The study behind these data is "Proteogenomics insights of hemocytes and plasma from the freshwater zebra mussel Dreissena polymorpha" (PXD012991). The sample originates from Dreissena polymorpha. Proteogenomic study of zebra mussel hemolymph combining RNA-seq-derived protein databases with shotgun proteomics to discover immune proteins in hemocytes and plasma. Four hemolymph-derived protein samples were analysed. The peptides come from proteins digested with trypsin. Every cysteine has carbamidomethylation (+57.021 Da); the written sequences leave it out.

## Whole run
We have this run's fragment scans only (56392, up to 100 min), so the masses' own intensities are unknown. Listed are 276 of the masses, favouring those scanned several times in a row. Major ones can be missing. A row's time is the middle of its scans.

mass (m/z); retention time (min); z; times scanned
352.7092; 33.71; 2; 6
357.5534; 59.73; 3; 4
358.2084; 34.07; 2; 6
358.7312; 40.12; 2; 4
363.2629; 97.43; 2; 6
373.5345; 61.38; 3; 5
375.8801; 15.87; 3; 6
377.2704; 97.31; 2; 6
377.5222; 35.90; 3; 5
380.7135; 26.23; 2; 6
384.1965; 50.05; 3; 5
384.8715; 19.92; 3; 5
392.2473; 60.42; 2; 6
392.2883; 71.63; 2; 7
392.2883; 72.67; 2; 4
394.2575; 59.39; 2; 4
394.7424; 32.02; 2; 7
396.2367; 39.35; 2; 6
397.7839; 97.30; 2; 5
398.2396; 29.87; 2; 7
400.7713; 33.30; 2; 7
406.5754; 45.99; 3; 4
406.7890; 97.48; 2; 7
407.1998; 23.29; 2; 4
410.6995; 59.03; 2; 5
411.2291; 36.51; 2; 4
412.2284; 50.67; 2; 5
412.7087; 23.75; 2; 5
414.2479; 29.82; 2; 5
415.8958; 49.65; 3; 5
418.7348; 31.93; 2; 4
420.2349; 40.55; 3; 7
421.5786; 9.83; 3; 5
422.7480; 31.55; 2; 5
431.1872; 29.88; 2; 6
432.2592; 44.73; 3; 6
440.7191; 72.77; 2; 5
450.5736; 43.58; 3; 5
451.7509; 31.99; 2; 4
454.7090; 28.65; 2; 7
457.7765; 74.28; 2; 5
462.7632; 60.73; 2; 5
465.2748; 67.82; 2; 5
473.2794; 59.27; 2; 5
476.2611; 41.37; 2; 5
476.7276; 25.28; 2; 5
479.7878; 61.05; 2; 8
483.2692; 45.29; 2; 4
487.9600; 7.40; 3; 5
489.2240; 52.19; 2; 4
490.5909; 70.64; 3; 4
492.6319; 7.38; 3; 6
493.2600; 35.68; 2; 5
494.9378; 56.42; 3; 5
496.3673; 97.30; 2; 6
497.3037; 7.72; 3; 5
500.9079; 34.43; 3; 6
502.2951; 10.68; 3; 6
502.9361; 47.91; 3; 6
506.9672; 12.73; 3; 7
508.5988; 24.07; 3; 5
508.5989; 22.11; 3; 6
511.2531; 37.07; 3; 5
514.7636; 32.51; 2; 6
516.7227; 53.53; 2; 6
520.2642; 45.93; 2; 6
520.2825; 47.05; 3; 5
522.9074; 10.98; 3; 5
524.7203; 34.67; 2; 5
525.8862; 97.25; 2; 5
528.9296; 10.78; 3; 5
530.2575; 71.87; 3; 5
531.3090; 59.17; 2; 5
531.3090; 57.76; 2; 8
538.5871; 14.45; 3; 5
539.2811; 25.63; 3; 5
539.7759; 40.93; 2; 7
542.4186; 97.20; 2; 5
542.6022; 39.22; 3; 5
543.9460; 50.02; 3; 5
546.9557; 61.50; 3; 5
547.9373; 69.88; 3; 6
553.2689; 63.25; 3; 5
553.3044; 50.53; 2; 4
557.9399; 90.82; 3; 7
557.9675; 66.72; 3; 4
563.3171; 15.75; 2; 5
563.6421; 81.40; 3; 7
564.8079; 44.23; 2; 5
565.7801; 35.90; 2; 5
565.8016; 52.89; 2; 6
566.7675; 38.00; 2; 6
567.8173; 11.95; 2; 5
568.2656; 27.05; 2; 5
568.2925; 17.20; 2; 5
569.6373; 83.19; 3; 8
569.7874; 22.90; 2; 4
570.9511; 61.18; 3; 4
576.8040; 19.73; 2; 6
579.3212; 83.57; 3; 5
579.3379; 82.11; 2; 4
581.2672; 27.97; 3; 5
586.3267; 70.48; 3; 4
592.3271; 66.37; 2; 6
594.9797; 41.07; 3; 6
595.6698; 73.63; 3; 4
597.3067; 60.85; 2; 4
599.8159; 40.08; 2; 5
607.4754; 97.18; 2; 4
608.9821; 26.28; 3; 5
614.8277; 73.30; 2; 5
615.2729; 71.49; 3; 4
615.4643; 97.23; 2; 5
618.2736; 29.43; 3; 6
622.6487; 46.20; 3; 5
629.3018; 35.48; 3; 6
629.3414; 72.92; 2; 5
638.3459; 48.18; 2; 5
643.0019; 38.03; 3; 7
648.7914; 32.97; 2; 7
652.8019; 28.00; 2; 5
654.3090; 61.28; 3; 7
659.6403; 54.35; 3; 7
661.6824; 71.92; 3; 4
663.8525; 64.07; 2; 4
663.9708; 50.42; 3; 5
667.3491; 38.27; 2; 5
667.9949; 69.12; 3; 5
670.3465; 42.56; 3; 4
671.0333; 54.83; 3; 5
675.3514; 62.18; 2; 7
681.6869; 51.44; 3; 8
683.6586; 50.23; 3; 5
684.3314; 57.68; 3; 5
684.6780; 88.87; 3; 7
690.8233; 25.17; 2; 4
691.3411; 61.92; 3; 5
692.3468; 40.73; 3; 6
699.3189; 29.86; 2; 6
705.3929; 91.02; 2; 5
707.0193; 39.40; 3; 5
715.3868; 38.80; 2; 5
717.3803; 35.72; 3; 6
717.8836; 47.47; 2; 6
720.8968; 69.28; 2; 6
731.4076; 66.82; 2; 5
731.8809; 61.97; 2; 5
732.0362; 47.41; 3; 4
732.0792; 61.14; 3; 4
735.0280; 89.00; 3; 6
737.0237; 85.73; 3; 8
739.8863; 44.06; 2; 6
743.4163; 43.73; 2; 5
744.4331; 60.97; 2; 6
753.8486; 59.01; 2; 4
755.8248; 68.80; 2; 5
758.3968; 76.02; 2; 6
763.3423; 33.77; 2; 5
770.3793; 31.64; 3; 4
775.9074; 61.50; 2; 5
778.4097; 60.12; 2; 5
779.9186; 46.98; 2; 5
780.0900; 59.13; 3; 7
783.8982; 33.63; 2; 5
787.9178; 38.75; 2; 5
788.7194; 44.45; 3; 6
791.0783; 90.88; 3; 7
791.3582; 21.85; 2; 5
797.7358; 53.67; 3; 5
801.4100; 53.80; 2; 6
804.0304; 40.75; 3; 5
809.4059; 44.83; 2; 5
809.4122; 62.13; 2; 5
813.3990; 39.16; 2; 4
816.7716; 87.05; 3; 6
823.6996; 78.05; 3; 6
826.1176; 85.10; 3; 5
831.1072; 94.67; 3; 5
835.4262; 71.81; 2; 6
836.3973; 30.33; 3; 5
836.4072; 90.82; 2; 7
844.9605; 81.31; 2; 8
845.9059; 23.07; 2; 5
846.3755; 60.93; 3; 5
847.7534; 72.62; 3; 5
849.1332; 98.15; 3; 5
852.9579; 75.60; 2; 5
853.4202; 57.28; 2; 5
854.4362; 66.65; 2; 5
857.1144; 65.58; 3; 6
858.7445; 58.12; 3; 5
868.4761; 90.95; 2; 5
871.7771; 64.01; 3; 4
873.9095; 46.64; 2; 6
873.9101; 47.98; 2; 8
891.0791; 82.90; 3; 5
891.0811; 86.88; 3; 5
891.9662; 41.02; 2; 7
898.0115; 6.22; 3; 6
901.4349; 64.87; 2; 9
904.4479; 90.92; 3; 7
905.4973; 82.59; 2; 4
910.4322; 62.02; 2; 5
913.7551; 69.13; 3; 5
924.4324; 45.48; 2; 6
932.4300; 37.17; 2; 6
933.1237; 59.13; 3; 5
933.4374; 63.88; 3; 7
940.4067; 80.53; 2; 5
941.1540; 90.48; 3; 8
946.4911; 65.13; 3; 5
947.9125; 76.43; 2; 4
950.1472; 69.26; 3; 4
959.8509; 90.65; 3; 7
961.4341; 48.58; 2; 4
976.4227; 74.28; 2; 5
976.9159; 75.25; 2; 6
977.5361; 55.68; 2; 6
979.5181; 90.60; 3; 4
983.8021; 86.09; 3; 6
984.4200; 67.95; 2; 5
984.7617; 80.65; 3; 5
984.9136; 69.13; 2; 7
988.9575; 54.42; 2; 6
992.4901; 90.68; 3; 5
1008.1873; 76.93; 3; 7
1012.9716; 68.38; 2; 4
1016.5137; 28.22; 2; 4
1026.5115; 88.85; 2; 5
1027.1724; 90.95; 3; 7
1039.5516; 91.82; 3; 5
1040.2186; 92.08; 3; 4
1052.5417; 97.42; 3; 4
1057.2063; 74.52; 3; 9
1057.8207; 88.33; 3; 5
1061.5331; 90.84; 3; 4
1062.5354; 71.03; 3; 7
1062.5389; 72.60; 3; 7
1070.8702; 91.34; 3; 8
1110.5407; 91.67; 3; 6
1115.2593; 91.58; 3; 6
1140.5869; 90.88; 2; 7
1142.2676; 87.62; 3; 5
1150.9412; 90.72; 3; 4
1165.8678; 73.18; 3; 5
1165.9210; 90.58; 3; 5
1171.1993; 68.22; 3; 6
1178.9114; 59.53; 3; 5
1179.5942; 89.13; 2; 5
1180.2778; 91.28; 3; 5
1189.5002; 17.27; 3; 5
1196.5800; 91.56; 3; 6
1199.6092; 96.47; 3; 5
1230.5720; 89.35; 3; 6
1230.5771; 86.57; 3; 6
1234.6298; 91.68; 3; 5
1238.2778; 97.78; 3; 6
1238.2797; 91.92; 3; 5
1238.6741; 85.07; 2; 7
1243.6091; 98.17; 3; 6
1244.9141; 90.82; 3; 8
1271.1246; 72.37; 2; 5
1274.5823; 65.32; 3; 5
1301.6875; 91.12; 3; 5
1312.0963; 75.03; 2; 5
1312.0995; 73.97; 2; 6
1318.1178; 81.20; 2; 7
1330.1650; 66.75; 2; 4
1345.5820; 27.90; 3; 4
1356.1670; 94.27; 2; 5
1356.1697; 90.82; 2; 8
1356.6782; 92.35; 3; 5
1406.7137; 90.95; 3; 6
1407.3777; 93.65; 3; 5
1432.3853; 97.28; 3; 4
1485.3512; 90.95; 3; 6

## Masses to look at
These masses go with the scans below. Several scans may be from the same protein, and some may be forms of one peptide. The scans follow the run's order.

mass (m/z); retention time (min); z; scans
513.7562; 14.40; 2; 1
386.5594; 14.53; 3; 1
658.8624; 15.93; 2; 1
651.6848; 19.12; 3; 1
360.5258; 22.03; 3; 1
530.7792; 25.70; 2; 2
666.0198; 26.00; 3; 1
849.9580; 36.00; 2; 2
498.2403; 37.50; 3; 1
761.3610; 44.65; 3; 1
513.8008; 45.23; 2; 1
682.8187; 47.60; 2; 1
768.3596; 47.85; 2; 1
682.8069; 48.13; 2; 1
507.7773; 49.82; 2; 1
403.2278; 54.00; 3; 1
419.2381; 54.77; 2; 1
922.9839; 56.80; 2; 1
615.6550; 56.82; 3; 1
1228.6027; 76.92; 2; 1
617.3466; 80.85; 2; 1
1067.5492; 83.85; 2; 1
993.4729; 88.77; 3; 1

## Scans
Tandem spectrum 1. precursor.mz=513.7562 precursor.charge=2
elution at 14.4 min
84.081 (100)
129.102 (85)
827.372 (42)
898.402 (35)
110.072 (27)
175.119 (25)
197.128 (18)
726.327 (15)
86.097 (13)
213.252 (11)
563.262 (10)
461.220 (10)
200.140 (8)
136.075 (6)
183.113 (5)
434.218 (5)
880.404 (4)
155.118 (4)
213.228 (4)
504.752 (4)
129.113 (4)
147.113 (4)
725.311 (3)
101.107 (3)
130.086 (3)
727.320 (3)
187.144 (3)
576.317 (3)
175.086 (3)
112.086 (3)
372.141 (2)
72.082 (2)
Rank 1: KATYECVR [0.99]
From: Diaphanous (DPMN_113377, A0A9D4KIK3)
Fragment assignments: {"72.082": "Imm-V", "84.081": "Imm-K-NH3", "101.107": "a1", "112.086": "Imm-R-NH3", "129.113": "Imm-R", "136.075": "Imm-Y", "175.119": "y1", "183.113": "b2-NH3", "200.140": "b2", "434.218": "y3", "504.752": "precursor-H2O++", "563.262": "y4", "726.327": "y5", "827.372": "y6", "880.404": "y7-H2O", "898.402": "y7"}

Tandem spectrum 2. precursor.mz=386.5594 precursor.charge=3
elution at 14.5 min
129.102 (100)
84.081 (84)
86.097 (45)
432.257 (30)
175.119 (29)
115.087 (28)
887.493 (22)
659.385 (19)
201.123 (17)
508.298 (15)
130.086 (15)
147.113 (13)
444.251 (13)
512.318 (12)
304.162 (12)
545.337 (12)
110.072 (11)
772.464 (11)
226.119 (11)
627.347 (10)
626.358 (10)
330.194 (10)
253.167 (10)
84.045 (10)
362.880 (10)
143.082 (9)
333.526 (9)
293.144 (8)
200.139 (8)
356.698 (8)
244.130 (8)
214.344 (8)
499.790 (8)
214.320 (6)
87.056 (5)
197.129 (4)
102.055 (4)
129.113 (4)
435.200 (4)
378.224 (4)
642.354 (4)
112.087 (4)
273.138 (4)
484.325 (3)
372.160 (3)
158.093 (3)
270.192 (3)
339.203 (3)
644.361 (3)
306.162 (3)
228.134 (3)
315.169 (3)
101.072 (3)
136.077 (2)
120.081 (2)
Rank 1: AAKDINIKER [0.99]
From: Drebrin-like protein (DPMN_098382, A0A9D4R6M6)
Fragment assignments: {"84.045": "Imm-E-H2O", "84.081": "Imm-K-NH3", "86.097": "Imm-L/I", "87.056": "Imm-N", "102.055": "Imm-E", "112.087": "Imm-R-NH3", "115.087": "a2", "129.113": "Imm-R", "143.082": "b2", "158.093": "y1-NH3", "175.119": "y1", "200.139": "internal AK", "228.134": "internal IN", "244.130": "internal KD", "253.167": "b3-H2O", "304.162": "y2", "315.169": "internal AKD", "330.194": "y5++", "339.203": "y8+++", "362.880": "y9+++", "378.224": "y6-NH3++", "432.257": "y3", "444.251": "y7++", "499.790": "y8-NH3++", "508.298": "y8++", "545.337": "y4", "642.354": "y5-NH3", "659.385": "y5", "772.464": "y6", "887.493": "y7"}

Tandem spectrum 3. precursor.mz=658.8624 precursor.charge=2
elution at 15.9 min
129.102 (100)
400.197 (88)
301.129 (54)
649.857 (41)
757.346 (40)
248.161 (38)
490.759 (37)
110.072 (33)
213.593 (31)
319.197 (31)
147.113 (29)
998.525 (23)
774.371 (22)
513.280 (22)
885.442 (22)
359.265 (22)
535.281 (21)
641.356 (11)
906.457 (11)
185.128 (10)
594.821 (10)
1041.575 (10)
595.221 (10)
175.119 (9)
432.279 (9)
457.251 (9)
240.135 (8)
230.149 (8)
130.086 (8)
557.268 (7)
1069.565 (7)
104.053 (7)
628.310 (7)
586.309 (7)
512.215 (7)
Rank 1: ERAAEAEKLATK [0.98]
From: Drebrin-like protein (DPMN_098382, A0A9D4R6M6)
Fragment assignments: {"129.102": "y1-H2O", "130.086": "y1-NH3", "147.113": "y1", "185.128": "internal LA", "230.149": "y2-H2O", "248.161": "y2", "319.197": "y3", "432.279": "y4", "490.759": "b9-H2O++", "535.281": "b10++", "557.268": "b5", "628.310": "b6", "649.857": "precursor-H2O++", "757.346": "b7", "885.442": "b8", "998.525": "b9", "1041.575": "a10", "1069.565": "b10"}

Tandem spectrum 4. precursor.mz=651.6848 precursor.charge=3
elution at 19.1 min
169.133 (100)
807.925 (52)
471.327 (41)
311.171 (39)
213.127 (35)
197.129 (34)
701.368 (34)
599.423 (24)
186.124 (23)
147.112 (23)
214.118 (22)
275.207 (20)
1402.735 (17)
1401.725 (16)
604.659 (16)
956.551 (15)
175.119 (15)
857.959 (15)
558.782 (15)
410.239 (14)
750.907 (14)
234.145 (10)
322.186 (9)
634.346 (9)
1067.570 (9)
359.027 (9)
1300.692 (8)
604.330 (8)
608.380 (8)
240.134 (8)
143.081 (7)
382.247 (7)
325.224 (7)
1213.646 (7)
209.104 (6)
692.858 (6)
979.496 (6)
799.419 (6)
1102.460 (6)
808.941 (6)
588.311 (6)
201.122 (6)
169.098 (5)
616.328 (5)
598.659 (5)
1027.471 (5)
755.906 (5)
Rank 1: AAPVNVTSEQNQDKPVKK [0.99]
From: Diaphanous (DPMN_113377, A0A9D4KIK3)
Fragment assignments: {"143.081": "b2", "147.112": "y1", "240.134": "b3", "275.207": "y2", "311.171": "internal PVN", "325.224": "internal KPV", "410.239": "internal PVNV", "471.327": "y4", "599.423": "y5", "692.858": "y12-NH3++", "701.368": "y12++", "750.907": "y13++", "799.419": "y14-NH3++", "807.925": "y14++", "956.551": "y8", "1067.570": "y9-NH3", "1213.646": "y10", "1300.692": "y11", "1401.725": "y12", "1402.735": "y12 isotope"}

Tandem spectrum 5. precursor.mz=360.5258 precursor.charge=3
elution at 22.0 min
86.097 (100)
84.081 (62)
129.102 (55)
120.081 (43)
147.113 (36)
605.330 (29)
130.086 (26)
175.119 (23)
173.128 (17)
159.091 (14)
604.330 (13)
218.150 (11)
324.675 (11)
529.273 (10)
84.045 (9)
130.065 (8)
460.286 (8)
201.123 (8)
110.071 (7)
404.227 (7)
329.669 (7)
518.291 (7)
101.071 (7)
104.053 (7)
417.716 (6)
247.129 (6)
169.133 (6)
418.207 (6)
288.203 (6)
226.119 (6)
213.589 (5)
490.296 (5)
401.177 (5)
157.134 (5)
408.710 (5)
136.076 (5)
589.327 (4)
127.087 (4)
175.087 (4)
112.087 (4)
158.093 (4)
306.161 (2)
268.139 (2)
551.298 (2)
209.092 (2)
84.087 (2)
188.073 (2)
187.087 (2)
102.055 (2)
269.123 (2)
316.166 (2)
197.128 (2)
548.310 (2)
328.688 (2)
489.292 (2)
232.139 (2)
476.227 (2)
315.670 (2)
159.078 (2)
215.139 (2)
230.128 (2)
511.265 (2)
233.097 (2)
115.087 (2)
Rank 1: ERDKFWAK [0.90]
From: Drebrin-like protein (DPMN_098382, A0A9D4R6M6)
Fragment assignments: {"84.045": "Imm-E-H2O", "84.081": "Imm-K-NH3", "102.055": "a1", "112.087": "Imm-R-NH3", "120.081": "Imm-F", "129.102": "y1-H2O", "130.086": "y1-NH3", "147.113": "y1", "159.091": "Imm-W", "201.123": "y2-NH3", "218.150": "y2", "268.139": "b2-H2O", "269.123": "b2-NH3", "329.669": "b5-H2O++", "401.177": "b3", "404.227": "y3", "511.265": "b4-H2O", "529.273": "b4", "551.298": "y4"}

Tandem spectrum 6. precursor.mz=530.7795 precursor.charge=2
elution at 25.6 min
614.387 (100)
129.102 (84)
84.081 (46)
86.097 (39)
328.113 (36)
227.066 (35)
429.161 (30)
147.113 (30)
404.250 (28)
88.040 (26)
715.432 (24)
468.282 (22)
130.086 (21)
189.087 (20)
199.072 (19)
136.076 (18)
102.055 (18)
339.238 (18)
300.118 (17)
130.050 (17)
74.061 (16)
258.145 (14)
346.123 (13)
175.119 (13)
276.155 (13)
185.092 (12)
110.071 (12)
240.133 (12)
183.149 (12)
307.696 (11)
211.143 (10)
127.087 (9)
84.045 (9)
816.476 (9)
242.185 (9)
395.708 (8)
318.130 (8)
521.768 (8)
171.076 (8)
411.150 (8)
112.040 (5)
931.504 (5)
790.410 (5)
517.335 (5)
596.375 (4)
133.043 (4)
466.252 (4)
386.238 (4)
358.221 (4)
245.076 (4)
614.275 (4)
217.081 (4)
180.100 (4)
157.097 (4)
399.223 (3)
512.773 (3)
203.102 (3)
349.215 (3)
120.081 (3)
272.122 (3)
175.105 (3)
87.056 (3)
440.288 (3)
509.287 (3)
Rank 1: [+42.0106]-SDTTPLKEK [0.99]
From: Major facilitator superfamily (MFS) profile domain-containing protein (DPMN_078907, A0A9D3YTF6)
Fragment assignments: {"74.061": "Imm-T", "84.045": "Imm-E-H2O", "84.081": "Imm-K-NH3", "86.097": "Imm-L/I", "88.040": "Imm-D", "102.055": "a1", "129.102": "y1-H2O", "130.050": "b1", "130.086": "y1-NH3", "147.113": "y1", "183.149": "internal PL-CO", "185.092": "internal TT-H2O", "203.102": "internal TT", "211.143": "internal PL", "217.081": "a2", "227.066": "b2-H2O", "242.185": "internal LK", "245.076": "b2", "258.145": "y2-H2O", "276.155": "y2", "307.696": "y5++", "318.130": "a3", "328.113": "b3-H2O", "339.238": "internal PLK", "346.123": "b3", "349.215": "y6-H2O++", "358.221": "y6++", "386.238": "y3-H2O", "404.250": "y3", "429.161": "b4-H2O", "440.288": "internal TPLK", "466.252": "y8++", "468.282": "internal PLKE", "517.335": "y4", "521.768": "precursor-H2O++", "596.375": "y5-H2O", "614.387": "y5", "715.432": "y6", "816.476": "y7", "931.504": "y8"}

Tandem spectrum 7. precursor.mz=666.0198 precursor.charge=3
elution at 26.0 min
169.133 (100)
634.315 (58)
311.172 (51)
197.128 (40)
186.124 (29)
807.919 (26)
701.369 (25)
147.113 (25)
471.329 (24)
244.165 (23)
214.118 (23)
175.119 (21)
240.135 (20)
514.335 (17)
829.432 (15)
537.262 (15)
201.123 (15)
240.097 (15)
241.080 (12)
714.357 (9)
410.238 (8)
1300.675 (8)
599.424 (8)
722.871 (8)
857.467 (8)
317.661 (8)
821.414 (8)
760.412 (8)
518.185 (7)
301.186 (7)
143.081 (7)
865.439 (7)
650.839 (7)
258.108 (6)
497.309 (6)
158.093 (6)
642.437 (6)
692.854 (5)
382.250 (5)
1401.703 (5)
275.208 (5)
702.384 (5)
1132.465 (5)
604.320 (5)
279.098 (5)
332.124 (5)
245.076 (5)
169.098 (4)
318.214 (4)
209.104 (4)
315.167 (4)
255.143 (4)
Rank 1: not identified

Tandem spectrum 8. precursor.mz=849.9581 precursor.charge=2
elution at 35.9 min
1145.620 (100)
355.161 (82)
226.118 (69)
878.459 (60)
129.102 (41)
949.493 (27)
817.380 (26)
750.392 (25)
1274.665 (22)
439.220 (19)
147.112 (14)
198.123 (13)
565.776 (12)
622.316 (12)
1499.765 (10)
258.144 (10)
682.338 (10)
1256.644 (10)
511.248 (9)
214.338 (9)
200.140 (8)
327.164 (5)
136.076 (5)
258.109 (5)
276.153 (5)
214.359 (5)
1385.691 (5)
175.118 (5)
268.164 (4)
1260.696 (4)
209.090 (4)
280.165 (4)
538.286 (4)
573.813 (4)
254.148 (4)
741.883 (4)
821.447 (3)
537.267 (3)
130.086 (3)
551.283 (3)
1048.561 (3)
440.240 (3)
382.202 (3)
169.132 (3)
Rank 1: AKPQEPVAPVGSVYEK [0.99]
From: Drebrin-like protein (DPMN_098382, A0A9D4R6M6)
Fragment assignments: {"129.102": "y1-H2O", "130.086": "y1-NH3", "136.076": "Imm-Y", "147.112": "y1", "198.123": "internal PQ-CO", "200.140": "b2", "226.118": "internal PQ", "254.148": "internal PVG", "258.109": "internal QE", "258.144": "y2-H2O", "268.164": "internal PVA", "276.153": "y2", "280.165": "b3-NH3", "355.161": "internal PQE", "439.220": "y3", "537.267": "b5-NH3", "538.286": "y4", "551.283": "internal PQEPV", "622.316": "internal PQEPVA", "682.338": "y6", "741.883": "y14-NH3++", "750.392": "y14++", "821.447": "b8", "878.459": "y8", "949.493": "y9", "1048.561": "y10", "1145.620": "y11", "1256.644": "y12-H2O", "1260.696": "b13", "1274.665": "y12", "1385.691": "y13-NH3", "1499.765": "y14"}

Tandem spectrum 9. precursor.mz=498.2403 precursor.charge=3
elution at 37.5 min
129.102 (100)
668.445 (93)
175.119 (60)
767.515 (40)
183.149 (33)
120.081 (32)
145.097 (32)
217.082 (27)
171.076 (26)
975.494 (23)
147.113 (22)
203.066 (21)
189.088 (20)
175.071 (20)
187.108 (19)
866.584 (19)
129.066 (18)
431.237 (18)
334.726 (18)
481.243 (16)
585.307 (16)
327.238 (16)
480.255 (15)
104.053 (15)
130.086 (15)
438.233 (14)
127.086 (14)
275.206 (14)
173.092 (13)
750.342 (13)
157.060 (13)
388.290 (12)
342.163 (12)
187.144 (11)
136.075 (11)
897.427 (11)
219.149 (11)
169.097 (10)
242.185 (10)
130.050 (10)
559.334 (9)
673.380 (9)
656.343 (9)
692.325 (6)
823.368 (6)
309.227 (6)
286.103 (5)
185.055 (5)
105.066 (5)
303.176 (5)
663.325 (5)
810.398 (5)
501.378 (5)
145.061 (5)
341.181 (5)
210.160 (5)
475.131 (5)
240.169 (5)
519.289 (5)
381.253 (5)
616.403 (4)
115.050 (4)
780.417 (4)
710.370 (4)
Rank 1: TDSDVDEDDILKK [0.90]
From: Drebrin-like protein (DPMN_098382, A0A9D4R6M6)
Fragment assignments: {"129.102": "y1-H2O", "130.086": "y1-NH3", "147.113": "y1", "189.088": "a2", "217.082": "b2", "275.206": "y2", "286.103": "b3-H2O", "388.290": "y3", "501.378": "y4", "616.403": "y5", "975.494": "y8"}

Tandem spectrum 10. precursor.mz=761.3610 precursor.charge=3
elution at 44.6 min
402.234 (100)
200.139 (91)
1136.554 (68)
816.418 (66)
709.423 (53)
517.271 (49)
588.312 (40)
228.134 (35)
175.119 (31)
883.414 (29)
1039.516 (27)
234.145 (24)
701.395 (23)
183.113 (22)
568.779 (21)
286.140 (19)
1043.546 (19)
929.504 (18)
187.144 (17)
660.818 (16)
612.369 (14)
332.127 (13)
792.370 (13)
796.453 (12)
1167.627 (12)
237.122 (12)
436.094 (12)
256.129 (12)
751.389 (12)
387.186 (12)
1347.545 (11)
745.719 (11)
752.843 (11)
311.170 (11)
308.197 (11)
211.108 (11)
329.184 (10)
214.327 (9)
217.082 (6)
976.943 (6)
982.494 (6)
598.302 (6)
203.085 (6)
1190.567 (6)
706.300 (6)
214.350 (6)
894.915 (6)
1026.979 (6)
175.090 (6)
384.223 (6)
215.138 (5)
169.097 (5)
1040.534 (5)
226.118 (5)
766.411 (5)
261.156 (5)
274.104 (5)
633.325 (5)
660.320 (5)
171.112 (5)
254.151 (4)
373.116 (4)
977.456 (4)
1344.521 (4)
Rank 1: NLTYCCDSVKNESPPLPASK as its M+2 isotope [0.90]
From: Diaphanous (DPMN_113377, A0A9D4KIK3)
Fragment assignments: {"200.139": "a2", "211.108": "b2-NH3", "228.134": "b2", "234.145": "y2", "256.129": "internal PAS", "308.197": "internal PPL", "311.170": "b3-H2O", "329.184": "b3", "384.223": "y4-H2O", "402.234": "y4", "436.094": "internal CCD", "612.369": "y6", "709.423": "y7", "796.453": "y8", "894.915": "y16++", "1026.979": "y18++", "1167.627": "y11"}

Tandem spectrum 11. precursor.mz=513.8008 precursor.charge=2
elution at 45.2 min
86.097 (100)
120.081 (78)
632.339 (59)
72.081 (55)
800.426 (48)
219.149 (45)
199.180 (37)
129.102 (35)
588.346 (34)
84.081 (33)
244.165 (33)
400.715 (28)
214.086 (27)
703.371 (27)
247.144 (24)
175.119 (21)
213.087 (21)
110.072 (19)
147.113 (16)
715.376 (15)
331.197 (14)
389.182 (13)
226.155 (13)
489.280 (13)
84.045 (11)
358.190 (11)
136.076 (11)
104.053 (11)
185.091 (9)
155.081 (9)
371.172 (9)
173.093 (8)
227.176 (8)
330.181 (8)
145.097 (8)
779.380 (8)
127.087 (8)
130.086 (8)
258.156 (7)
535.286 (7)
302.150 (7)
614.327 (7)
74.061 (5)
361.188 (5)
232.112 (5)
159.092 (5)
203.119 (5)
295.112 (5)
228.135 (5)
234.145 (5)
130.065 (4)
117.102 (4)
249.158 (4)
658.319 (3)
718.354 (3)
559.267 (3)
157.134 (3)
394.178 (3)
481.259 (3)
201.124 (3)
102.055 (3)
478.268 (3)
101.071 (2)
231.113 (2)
Rank 1: ILPDVNTVR [0.99]
From: RING-type E3 ubiquitin transferase (DPMN_125827, A0A9D4JV23)
Fragment assignments: {"72.081": "Imm-V", "74.061": "Imm-T", "86.097": "Imm-L/I", "175.119": "y1", "199.180": "a2", "227.176": "b2", "400.715": "y7++", "489.280": "y4", "588.346": "y5", "703.371": "y6", "800.426": "y7"}
Probable co-eluting peptide: VFM[+15.9949]PGFSPK, 2+, precursor 513.26. Ions: y1 147.113, y2 244.165, b2 247.144, y3 331.197, b3 394.178, y4 478.268, y5 535.286, y6 632.339, y7 779.380

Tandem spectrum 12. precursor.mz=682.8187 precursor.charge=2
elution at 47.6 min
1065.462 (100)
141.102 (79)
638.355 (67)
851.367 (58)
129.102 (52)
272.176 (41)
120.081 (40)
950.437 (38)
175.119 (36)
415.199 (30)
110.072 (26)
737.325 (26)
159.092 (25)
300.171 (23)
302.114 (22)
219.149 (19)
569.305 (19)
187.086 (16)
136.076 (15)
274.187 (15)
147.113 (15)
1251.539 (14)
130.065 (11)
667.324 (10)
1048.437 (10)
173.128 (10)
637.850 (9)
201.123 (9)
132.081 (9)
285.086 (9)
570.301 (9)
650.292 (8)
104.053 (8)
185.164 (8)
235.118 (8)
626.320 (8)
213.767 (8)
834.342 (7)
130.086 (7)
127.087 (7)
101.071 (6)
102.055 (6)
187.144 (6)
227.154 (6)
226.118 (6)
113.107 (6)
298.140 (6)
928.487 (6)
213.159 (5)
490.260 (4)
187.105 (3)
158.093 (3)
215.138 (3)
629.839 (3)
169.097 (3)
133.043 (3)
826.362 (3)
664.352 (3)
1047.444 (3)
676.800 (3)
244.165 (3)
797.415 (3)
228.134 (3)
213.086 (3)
Rank 1: IWDVNSCSEVR [0.99]
From: Serine-threonine kinase receptor-associated protein (DPMN_052672, A0A9D4CLP5)
Fragment assignments: {"102.055": "Imm-E", "133.043": "Imm-C(cam)", "158.093": "y1-NH3", "159.092": "Imm-W", "175.119": "y1", "272.176": "a2", "274.187": "y2", "300.171": "b2", "302.114": "internal WD", "415.199": "b3", "490.260": "y4", "650.292": "y5", "737.325": "y6", "834.342": "y7-NH3", "851.367": "y7", "950.437": "y8", "1047.444": "y9-H2O", "1048.437": "y9-NH3", "1065.462": "y9", "1251.539": "y10"}

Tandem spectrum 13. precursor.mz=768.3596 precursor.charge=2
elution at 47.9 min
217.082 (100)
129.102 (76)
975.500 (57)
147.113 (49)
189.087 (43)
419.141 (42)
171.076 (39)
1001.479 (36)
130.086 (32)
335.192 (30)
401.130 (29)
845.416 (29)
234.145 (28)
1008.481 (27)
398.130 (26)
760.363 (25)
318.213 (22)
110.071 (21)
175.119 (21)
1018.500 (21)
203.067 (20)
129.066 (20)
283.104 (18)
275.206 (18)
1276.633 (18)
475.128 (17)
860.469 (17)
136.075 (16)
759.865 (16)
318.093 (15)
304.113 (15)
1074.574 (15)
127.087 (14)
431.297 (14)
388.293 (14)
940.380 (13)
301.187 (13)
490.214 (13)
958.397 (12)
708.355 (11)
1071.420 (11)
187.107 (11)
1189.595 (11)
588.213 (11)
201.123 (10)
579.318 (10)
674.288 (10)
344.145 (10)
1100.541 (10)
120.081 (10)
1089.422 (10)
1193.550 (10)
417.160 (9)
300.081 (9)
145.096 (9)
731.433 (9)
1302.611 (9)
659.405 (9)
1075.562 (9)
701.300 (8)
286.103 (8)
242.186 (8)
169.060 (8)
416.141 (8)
Relative to scan 9, the neutral mass is about 43.01 Da heavier. Recurring here: scan 9's b2 and y1. Moved by the same mass: scan 9's y2 to 318.213, y3 to 431.297, y5 to 659.405, y8 to 1018.500.
Rank 1: TDSDVDEDDILK[+43.0058]K [0.80]
From: Drebrin-like protein (DPMN_098382, A0A9D4R6M6), if the peptide is right
Fragment assignments: {"129.102": "y1-H2O", "130.086": "y1-NH3", "147.113": "y1", "189.087": "a2", "217.082": "b2", "286.103": "b3-H2O", "300.081": "internal DSD-H2O", "301.187": "y2-NH3", "304.113": "b3", "318.093": "internal DSD", "318.213": "y2", "344.145": "internal VDE", "401.130": "b4-H2O", "417.160": "internal DSDV", "419.141": "b4", "431.297": "y3", "475.128": "internal DEDD", "659.405": "y5", "1001.479": "y8-NH3", "1018.500": "y8", "1100.541": "y9-NH3", "1302.611": "y11-NH3"}

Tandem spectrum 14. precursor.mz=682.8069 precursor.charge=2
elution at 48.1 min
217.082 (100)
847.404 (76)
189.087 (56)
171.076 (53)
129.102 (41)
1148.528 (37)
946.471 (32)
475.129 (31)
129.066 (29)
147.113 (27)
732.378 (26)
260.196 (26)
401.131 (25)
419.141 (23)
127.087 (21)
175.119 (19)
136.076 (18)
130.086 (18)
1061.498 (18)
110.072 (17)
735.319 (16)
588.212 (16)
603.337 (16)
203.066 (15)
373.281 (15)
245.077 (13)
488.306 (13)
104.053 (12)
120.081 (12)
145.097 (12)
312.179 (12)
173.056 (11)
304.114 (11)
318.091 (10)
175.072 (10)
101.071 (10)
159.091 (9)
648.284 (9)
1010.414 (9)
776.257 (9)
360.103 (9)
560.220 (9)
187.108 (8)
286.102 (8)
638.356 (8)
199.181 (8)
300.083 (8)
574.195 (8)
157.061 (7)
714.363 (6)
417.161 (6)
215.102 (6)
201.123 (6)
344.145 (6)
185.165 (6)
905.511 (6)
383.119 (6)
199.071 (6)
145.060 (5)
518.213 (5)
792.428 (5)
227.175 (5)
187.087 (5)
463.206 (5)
Against scan 9, the neutral mass is about 128.10 Da lighter. Recurring here: that scan's b2 and y1. Shifted by that mass: that scan's y3 to 260.196 (y2 here), y4 to 373.281 (y3 here), y5 to 488.306 (y4 here), y8 to 847.404 (y7 here).
Rank 1: TDSDVDEDDILK [0.99]
From: Drebrin-like protein (DPMN_098382, A0A9D4R6M6)
Fragment assignments: {"129.102": "y1-H2O", "130.086": "y1-NH3", "147.113": "y1", "175.072": "internal DS-CO", "187.108": "internal DV-CO", "189.087": "a2", "199.071": "b2-H2O", "199.181": "internal IL-CO", "203.066": "internal DS", "215.102": "internal DV", "217.082": "b2", "227.175": "internal IL", "245.077": "internal DE", "260.196": "y2", "286.102": "b3-H2O", "300.083": "internal DSD-H2O", "304.114": "b3", "318.091": "internal DSD", "344.145": "internal VDE", "360.103": "internal DED", "373.281": "y3", "401.131": "b4-H2O", "417.161": "internal DSDV", "419.141": "b4", "475.129": "internal DEDD", "488.306": "y4", "518.213": "b5", "603.337": "y5", "714.363": "y6-H2O", "732.378": "y6", "847.404": "y7", "946.471": "y8", "1061.498": "y9", "1148.528": "y10"}

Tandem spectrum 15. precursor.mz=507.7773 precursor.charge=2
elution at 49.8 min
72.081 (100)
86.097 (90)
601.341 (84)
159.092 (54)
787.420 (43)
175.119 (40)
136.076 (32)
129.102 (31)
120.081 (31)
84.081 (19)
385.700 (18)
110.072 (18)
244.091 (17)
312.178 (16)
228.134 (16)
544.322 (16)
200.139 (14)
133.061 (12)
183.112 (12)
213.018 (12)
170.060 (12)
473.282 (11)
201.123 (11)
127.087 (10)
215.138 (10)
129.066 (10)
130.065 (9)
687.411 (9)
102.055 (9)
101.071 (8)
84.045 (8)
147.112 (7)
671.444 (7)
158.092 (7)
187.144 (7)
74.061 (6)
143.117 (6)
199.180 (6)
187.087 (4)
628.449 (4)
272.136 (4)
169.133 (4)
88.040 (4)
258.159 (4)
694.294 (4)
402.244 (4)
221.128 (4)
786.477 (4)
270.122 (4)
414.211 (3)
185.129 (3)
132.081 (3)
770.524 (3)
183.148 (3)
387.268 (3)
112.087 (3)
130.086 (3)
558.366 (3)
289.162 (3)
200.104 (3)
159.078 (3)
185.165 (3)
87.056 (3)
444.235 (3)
Rank 1: GAVWGAALNR [0.99]
From: Serine-threonine kinase receptor-associated protein (DPMN_052672, A0A9D4CLP5)
Fragment assignments: {"72.081": "Imm-V", "86.097": "Imm-L/I", "87.056": "Imm-N", "101.071": "a2", "112.087": "Imm-R-NH3", "129.066": "b2", "158.092": "y1-NH3", "159.092": "Imm-W", "175.119": "y1", "185.129": "internal AL", "200.104": "internal GAA", "200.139": "a3", "228.134": "b3", "272.136": "y2-NH3", "289.162": "y2", "385.700": "y7-NH3++", "402.244": "y3", "414.211": "b4", "473.282": "y4", "544.322": "y5", "601.341": "y6", "787.420": "y7"}

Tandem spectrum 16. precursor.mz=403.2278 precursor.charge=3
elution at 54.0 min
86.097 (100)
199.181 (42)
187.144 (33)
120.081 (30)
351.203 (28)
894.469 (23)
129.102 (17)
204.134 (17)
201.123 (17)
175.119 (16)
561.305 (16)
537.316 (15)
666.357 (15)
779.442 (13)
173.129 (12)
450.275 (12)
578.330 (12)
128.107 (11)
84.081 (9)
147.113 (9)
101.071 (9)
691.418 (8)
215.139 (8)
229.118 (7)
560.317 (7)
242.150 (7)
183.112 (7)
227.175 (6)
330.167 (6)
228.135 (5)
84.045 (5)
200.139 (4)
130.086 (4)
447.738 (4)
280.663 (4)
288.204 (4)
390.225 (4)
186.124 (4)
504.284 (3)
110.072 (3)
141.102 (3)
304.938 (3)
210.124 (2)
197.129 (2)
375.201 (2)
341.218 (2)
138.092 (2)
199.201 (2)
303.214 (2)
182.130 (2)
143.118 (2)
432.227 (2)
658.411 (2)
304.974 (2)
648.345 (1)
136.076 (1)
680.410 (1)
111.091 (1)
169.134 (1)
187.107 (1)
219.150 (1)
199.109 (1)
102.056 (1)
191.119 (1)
Rank 1: VTLDLESFKR [0.99]
From: RING-type E3 ubiquitin transferase (DPMN_125827, A0A9D4JV23)
Fragment assignments: {"84.045": "Imm-E-H2O", "84.081": "Imm-K-NH3", "86.097": "Imm-L/I", "102.056": "Imm-E", "120.081": "Imm-F", "173.129": "a2", "175.119": "y1", "183.112": "b2-H2O", "187.144": "internal TL-CO", "197.129": "internal TL-H2O", "201.123": "b2", "215.139": "internal TL", "229.118": "internal LD", "303.214": "y2", "330.167": "internal TLD", "390.225": "y6++", "447.738": "y7++", "504.284": "y8++", "537.316": "y4", "648.345": "y5-H2O", "666.357": "y5", "779.442": "y6", "894.469": "y7"}

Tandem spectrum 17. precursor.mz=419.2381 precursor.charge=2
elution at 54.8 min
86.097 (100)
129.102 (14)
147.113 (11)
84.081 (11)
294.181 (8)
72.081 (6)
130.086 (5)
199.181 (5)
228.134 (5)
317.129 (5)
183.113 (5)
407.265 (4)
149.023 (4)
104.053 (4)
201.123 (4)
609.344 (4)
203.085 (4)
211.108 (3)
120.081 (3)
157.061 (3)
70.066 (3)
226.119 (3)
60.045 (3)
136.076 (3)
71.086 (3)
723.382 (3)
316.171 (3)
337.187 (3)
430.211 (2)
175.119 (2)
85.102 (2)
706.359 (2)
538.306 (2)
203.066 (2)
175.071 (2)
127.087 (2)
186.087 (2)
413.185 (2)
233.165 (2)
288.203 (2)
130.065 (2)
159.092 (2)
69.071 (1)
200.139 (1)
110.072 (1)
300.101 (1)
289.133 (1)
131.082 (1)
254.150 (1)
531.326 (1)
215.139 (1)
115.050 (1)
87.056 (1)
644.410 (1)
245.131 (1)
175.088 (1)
Rank 1: LNAMLFK as its M+1 isotope [0.99]
From: Diaphanous (DPMN_113377, A0A9D4KIK3)
Fragment assignments: {"84.081": "Imm-K-NH3", "86.097": "Imm-L/I", "87.056": "Imm-N", "104.053": "Imm-M", "120.081": "Imm-F", "129.102": "y1-H2O", "130.086": "y1-NH3", "147.113": "y1", "175.088": "internal AM-CO", "186.087": "internal NA", "200.139": "a2", "203.085": "internal AM", "211.108": "b2-NH3", "228.134": "b2", "245.131": "internal ML", "294.181": "y2", "316.171": "internal AML", "317.129": "internal NAM", "407.265": "y3", "413.185": "b4-NH3", "430.211": "b4", "538.306": "y4", "609.344": "y5", "706.359": "y6-NH3", "723.382": "y6"}

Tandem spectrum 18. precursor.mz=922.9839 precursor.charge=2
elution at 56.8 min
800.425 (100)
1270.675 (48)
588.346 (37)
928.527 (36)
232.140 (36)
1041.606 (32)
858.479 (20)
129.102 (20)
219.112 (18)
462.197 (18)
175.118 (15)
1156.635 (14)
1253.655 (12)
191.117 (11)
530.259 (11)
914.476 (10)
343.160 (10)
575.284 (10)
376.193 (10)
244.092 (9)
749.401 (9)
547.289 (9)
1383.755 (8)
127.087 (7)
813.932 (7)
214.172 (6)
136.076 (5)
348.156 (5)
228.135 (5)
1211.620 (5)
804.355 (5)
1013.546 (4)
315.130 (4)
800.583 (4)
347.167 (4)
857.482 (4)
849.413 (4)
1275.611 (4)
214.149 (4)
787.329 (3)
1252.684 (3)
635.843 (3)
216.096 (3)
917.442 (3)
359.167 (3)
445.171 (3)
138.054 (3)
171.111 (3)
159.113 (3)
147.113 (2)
Rank 1: FAENINDIKPDLVNSR [0.90]
From: Diaphanous (DPMN_113377, A0A9D4KIK3)
Fragment assignments: {"175.118": "y1", "191.117": "a2", "216.096": "internal EN-CO", "219.112": "b2", "228.135": "internal NI", "244.092": "internal EN", "315.130": "internal AEN", "343.160": "internal IND", "348.156": "b3", "359.167": "y3-NH3", "376.193": "y3", "445.171": "b4-NH3", "462.197": "b4", "547.289": "a5", "575.284": "b5", "588.346": "y5", "635.843": "y11++", "749.401": "y13++", "787.329": "b7-NH3", "800.425": "y7", "804.355": "b7", "813.932": "y14++", "914.476": "precursor-NH3++", "917.442": "b8", "928.527": "y8", "1041.606": "y9", "1156.635": "y10", "1252.684": "y11-H2O", "1253.655": "y11-NH3", "1270.675": "y11", "1383.755": "y12"}

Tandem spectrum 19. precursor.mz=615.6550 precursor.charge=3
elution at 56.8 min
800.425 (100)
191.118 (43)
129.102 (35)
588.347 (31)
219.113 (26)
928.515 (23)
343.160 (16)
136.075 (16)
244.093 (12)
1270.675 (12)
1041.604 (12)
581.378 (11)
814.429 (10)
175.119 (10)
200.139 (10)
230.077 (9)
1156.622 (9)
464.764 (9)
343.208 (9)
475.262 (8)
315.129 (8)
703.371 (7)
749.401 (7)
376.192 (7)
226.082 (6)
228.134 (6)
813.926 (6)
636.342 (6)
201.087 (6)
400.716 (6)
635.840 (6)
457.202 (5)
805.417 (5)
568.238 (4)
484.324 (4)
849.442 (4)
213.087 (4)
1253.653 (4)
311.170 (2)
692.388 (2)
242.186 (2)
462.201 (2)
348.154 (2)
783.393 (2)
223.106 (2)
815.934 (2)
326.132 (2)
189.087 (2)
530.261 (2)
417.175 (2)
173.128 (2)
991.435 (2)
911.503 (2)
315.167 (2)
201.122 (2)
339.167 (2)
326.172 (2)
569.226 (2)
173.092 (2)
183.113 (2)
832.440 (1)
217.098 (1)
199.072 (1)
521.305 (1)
The same neutral mass as scan 18, at another charge and at about the same time. The peaks in common include that scan's y7, y8, y9, y10, y11, y11++, y13++ and y14++.
Rank 1: FAENINDIKPDLVNSR [0.99]
From: Diaphanous (DPMN_113377, A0A9D4KIK3)
Fragment assignments: {"173.092": "internal AE-CO", "175.119": "y1", "191.118": "a2", "200.139": "internal NI-CO", "201.087": "internal AE", "213.087": "internal PD", "219.113": "b2", "226.082": "internal EN-H2O", "228.134": "internal NI", "230.077": "internal ND", "242.186": "internal IK", "244.093": "internal EN", "315.129": "internal AEN", "326.172": "internal PDL", "343.160": "internal IND", "348.154": "b3", "376.192": "y3", "400.716": "y7++", "457.202": "internal NIND", "462.201": "b4", "464.764": "y8++", "475.262": "y4", "521.305": "y9++", "588.347": "y5", "635.840": "y11++", "636.342": "y11++ isotope", "692.388": "y12++", "703.371": "y6", "749.401": "y13++", "783.393": "y7-NH3", "800.425": "y7", "805.417": "y14-NH3++", "813.926": "y14++", "814.429": "y14++ isotope", "849.442": "y15++", "911.503": "y8-NH3", "928.515": "y8", "1041.604": "y9", "1156.622": "y10", "1253.653": "y11-NH3", "1270.675": "y11"}

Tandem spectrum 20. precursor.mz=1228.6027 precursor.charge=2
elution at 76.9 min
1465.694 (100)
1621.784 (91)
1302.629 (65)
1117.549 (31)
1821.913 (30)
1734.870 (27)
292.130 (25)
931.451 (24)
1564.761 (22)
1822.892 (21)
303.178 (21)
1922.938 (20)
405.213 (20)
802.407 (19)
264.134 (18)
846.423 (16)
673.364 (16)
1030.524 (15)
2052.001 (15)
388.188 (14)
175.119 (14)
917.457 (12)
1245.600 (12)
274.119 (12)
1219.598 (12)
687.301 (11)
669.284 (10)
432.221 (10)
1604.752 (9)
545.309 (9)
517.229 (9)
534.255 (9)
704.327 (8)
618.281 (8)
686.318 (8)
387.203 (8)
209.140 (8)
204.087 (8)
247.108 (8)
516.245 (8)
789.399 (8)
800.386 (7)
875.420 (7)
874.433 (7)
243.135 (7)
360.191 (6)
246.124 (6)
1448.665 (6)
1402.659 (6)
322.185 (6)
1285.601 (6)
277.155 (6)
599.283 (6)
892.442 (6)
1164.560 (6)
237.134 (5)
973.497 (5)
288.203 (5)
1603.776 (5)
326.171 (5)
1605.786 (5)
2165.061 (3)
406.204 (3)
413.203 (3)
Rank 1: QYIETSLGVYGQSVEEQLEQR [0.99]
From: Major facilitator superfamily (MFS) profile domain-containing protein (DPMN_078907, A0A9D3YTF6)
Fragment assignments: {"175.119": "y1", "243.135": "internal IE", "264.134": "a2", "274.119": "b2-H2O", "277.155": "internal YI", "292.130": "b2", "303.178": "y2", "387.203": "b3-H2O", "388.188": "b3-NH3", "405.213": "b3", "432.221": "y3", "516.245": "b4-H2O", "517.229": "b4-NH3", "534.255": "b4", "545.309": "y4", "618.281": "b5-NH3", "673.364": "y5", "704.327": "b6-H2O", "802.407": "y6", "874.433": "b8-H2O", "875.420": "b8-NH3", "892.442": "b8", "931.451": "y7", "973.497": "b9-H2O", "1030.524": "y8", "1117.549": "y9", "1219.598": "precursor-H2O++", "1245.600": "y10", "1285.601": "y11-NH3", "1302.629": "y11", "1448.665": "y12-NH3", "1465.694": "y12", "1564.761": "y13", "1603.776": "y14-H2O", "1604.752": "y14-NH3", "1621.784": "y14", "1734.870": "y15", "1821.913": "y16", "1922.938": "y17", "2052.001": "y18", "2165.061": "y19"}

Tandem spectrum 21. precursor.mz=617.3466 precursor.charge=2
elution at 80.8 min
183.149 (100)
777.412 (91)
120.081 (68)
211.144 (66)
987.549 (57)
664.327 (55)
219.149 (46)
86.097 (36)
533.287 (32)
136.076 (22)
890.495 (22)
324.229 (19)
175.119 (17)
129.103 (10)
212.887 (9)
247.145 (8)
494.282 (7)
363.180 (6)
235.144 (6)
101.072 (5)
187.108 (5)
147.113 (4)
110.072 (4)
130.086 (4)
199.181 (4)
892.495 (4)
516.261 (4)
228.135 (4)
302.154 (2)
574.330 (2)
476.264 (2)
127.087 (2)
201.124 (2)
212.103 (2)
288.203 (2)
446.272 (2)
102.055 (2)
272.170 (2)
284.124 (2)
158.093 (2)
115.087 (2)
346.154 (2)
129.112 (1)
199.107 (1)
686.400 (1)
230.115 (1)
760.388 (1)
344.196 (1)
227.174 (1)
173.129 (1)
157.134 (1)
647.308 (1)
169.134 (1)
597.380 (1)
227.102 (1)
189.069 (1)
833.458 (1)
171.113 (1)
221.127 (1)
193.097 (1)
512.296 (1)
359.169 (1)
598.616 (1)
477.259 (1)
Rank 1: FVPIIMGLGMR [0.99]
From: Diaphanous (DPMN_113377, A0A9D4KIK3)
Fragment assignments: {"86.097": "Imm-L/I", "120.081": "Imm-F", "129.112": "Imm-R", "158.093": "y1-NH3", "171.113": "internal GL", "175.119": "y1", "183.149": "internal PI-CO", "189.069": "internal MG", "199.181": "internal II-CO", "211.144": "internal PI", "219.149": "a2", "227.174": "internal II", "228.135": "internal GLG", "247.145": "b2", "302.154": "internal IMG", "324.229": "internal PII", "344.196": "b3", "346.154": "y3-NH3", "363.180": "y3", "476.264": "y4", "494.282": "y9++", "516.261": "y5-NH3", "533.287": "y5", "664.327": "y6", "760.388": "y7-NH3", "777.412": "y7", "890.495": "y8", "987.549": "y9"}

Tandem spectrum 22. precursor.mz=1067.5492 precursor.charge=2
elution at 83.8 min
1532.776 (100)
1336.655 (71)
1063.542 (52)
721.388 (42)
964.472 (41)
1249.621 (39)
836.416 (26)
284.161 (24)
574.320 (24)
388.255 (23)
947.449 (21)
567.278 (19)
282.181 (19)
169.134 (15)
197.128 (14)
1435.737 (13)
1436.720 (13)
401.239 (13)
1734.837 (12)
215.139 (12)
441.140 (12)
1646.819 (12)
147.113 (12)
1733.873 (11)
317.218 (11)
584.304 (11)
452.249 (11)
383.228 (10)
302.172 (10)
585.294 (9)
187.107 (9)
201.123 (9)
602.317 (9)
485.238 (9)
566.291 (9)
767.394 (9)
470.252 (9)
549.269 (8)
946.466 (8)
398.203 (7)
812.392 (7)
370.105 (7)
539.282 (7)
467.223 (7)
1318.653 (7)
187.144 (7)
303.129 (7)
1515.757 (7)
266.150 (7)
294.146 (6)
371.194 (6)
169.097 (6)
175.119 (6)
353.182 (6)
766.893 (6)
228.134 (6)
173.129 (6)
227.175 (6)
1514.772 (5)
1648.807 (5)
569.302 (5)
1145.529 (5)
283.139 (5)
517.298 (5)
Rank 1: VSLTSNPVSWVQDFGEAGLK [0.99]
From: Diaphanous (DPMN_113377, A0A9D4KIK3)
Fragment assignments: {"147.113": "y1", "169.097": "b2-H2O", "169.134": "internal PV-CO", "173.129": "internal SL-CO", "187.107": "b2", "187.144": "internal LT-CO", "197.128": "internal PV", "201.123": "internal SL", "215.139": "internal LT", "228.134": "internal VQ", "266.150": "internal PVS-H2O", "282.181": "b3-H2O", "284.161": "internal PVS", "302.172": "internal SLT", "303.129": "internal TSN", "317.218": "y3", "371.194": "internal EAGL", "383.228": "b4-H2O", "388.255": "y4", "398.203": "internal SNPV", "401.239": "b4", "517.298": "y5", "574.320": "y6", "584.304": "b6-H2O", "585.294": "b6-NH3", "602.317": "b6", "721.388": "y7", "766.893": "y14++", "767.394": "y14++ isotope", "836.416": "y8", "946.466": "y9-H2O", "947.449": "y9-NH3", "964.472": "y9", "1063.542": "y10", "1249.621": "y11", "1318.653": "y12-H2O", "1336.655": "y12", "1514.772": "y14-H2O", "1515.757": "y14-NH3", "1532.776": "y14", "1646.819": "y15"}

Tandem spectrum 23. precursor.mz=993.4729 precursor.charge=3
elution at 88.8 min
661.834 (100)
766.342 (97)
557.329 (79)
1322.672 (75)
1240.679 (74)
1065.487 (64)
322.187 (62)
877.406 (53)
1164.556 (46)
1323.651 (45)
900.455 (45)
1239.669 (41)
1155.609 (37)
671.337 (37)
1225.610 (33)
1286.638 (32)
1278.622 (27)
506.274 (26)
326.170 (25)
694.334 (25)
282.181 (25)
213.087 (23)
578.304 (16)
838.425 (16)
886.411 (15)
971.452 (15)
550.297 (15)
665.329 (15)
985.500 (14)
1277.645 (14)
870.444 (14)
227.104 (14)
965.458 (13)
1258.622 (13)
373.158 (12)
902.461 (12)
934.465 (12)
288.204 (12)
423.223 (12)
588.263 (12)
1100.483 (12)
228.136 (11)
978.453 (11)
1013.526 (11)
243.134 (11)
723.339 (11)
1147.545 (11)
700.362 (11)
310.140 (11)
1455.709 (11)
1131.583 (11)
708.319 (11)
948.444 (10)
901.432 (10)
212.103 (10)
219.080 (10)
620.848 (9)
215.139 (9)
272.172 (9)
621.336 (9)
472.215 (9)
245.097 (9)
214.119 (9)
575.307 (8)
Rank 1: DNEPM[+15.9949]QVACIQLVN[+0.9840]ALVSTPDDLDFR as its M+1 isotope [0.65]; alternatively DNEPM[+15.9949]QVACIQLVNALVSTPDDLDFR as its M+2 isotope [0.15]; alternatively DN[+0.9840]EPM[+15.9949]QVACIQLVNALVSTPDDLDFR as its M+1 isotope [0.05]
A deamidated peptide is hard to tell from a heavier isotope of the unmodified one.
From: Diaphanous (DPMN_113377, A0A9D4KIK3)
Fragment assignments under the best match: {"322.187": "y2", "373.158": "internal PM[+15.9949]Q", "550.297": "y4", "665.329": "y5", "766.342": "b7-CH4SO", "838.425": "y15++", "877.406": "y7", "902.461": "y16++", "978.453": "y8", "1065.487": "y9", "1164.556": "y10", "1277.645": "y11"}

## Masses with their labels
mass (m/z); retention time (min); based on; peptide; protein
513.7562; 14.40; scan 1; KATYECVR; Diaphanous (A0A9D4KIK3)
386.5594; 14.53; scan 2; AAKDINIKER; Drebrin-like protein (A0A9D4R6M6)
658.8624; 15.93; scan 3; ERAAEAEKLATK; Drebrin-like protein (A0A9D4R6M6)
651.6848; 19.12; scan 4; AAPVNVTSEQNQDKPVKK; Diaphanous (A0A9D4KIK3)
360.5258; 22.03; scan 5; ERDKFWAK; Drebrin-like protein (A0A9D4R6M6)
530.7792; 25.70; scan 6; [+42.0106]-SDTTPLKEK; Major facilitator superfamily (MFS) profile domain-containing protein (A0A9D3YTF6)
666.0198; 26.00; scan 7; unknown; -
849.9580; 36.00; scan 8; AKPQEPVAPVGSVYEK; Drebrin-like protein (A0A9D4R6M6)
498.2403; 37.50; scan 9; TDSDVDEDDILKK; Drebrin-like protein (A0A9D4R6M6)
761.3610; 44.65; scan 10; NLTYCCDSVKNESPPLPASK as its M+2 isotope; Diaphanous (A0A9D4KIK3)
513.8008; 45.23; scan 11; ILPDVNTVR; RING-type E3 ubiquitin transferase (A0A9D4JV23)
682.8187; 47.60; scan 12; IWDVNSCSEVR; Serine-threonine kinase receptor-associated protein (A0A9D4CLP5)
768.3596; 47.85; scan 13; TDSDVDEDDILK[+43.0058]K (uncertain); Drebrin-like protein (A0A9D4R6M6), if the peptide is right
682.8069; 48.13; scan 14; TDSDVDEDDILK; Drebrin-like protein (A0A9D4R6M6)
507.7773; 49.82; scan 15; GAVWGAALNR; Serine-threonine kinase receptor-associated protein (A0A9D4CLP5)
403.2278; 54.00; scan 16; VTLDLESFKR; RING-type E3 ubiquitin transferase (A0A9D4JV23)
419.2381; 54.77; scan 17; LNAMLFK as its M+1 isotope; Diaphanous (A0A9D4KIK3)
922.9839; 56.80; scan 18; FAENINDIKPDLVNSR; Diaphanous (A0A9D4KIK3)
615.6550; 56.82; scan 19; FAENINDIKPDLVNSR; Diaphanous (A0A9D4KIK3)
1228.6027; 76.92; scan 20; QYIETSLGVYGQSVEEQLEQR; Major facilitator superfamily (MFS) profile domain-containing protein (A0A9D3YTF6)
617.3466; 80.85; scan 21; FVPIIMGLGMR; Diaphanous (A0A9D4KIK3)
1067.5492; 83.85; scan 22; VSLTSNPVSWVQDFGEAGLK; Diaphanous (A0A9D4KIK3)
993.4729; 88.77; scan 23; DNEPM[+15.9949]QVACIQLVN[+0.9840]ALVSTPDDLDFR as its M+1 isotope (uncertain); Diaphanous (A0A9D4KIK3)

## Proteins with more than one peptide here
- Scans 1, 4, 10, 17, 18, 19, 21, 22 and 23: 8 peptides of Diaphanous (DPMN_113377, A0A9D4KIK3). These scans cover residues 64-83, 88-107, 348-355, 429-465, 861-878, 970-976 and 979-994 of its 1213 residues.
- Scans 2, 3, 5, 8, 9 and 14: 6 peptides of Drebrin-like protein (DPMN_098382, A0A9D4R6M6). These scans cover residues 42-54, 70-85, 88-103 and 198-209 of its 451 residues. Scan 13 may belong here too.
- Scans 6 and 20: 2 peptides of Major facilitator superfamily (MFS) profile domain-containing protein (DPMN_078907, A0A9D3YTF6). These scans cover residues 2-10 and 361-381 of its 622 residues.
- Scans 11 and 16: 2 peptides of RING-type E3 ubiquitin transferase (DPMN_125827, A0A9D4JV23). These scans cover residues 248-257 and 322-330 of its 586 residues.
- Scans 12 and 15: 2 peptides of Serine-threonine kinase receptor-associated protein (DPMN_052672, A0A9D4CLP5). These scans cover residues 61-70 and 170-180 of its 327 residues.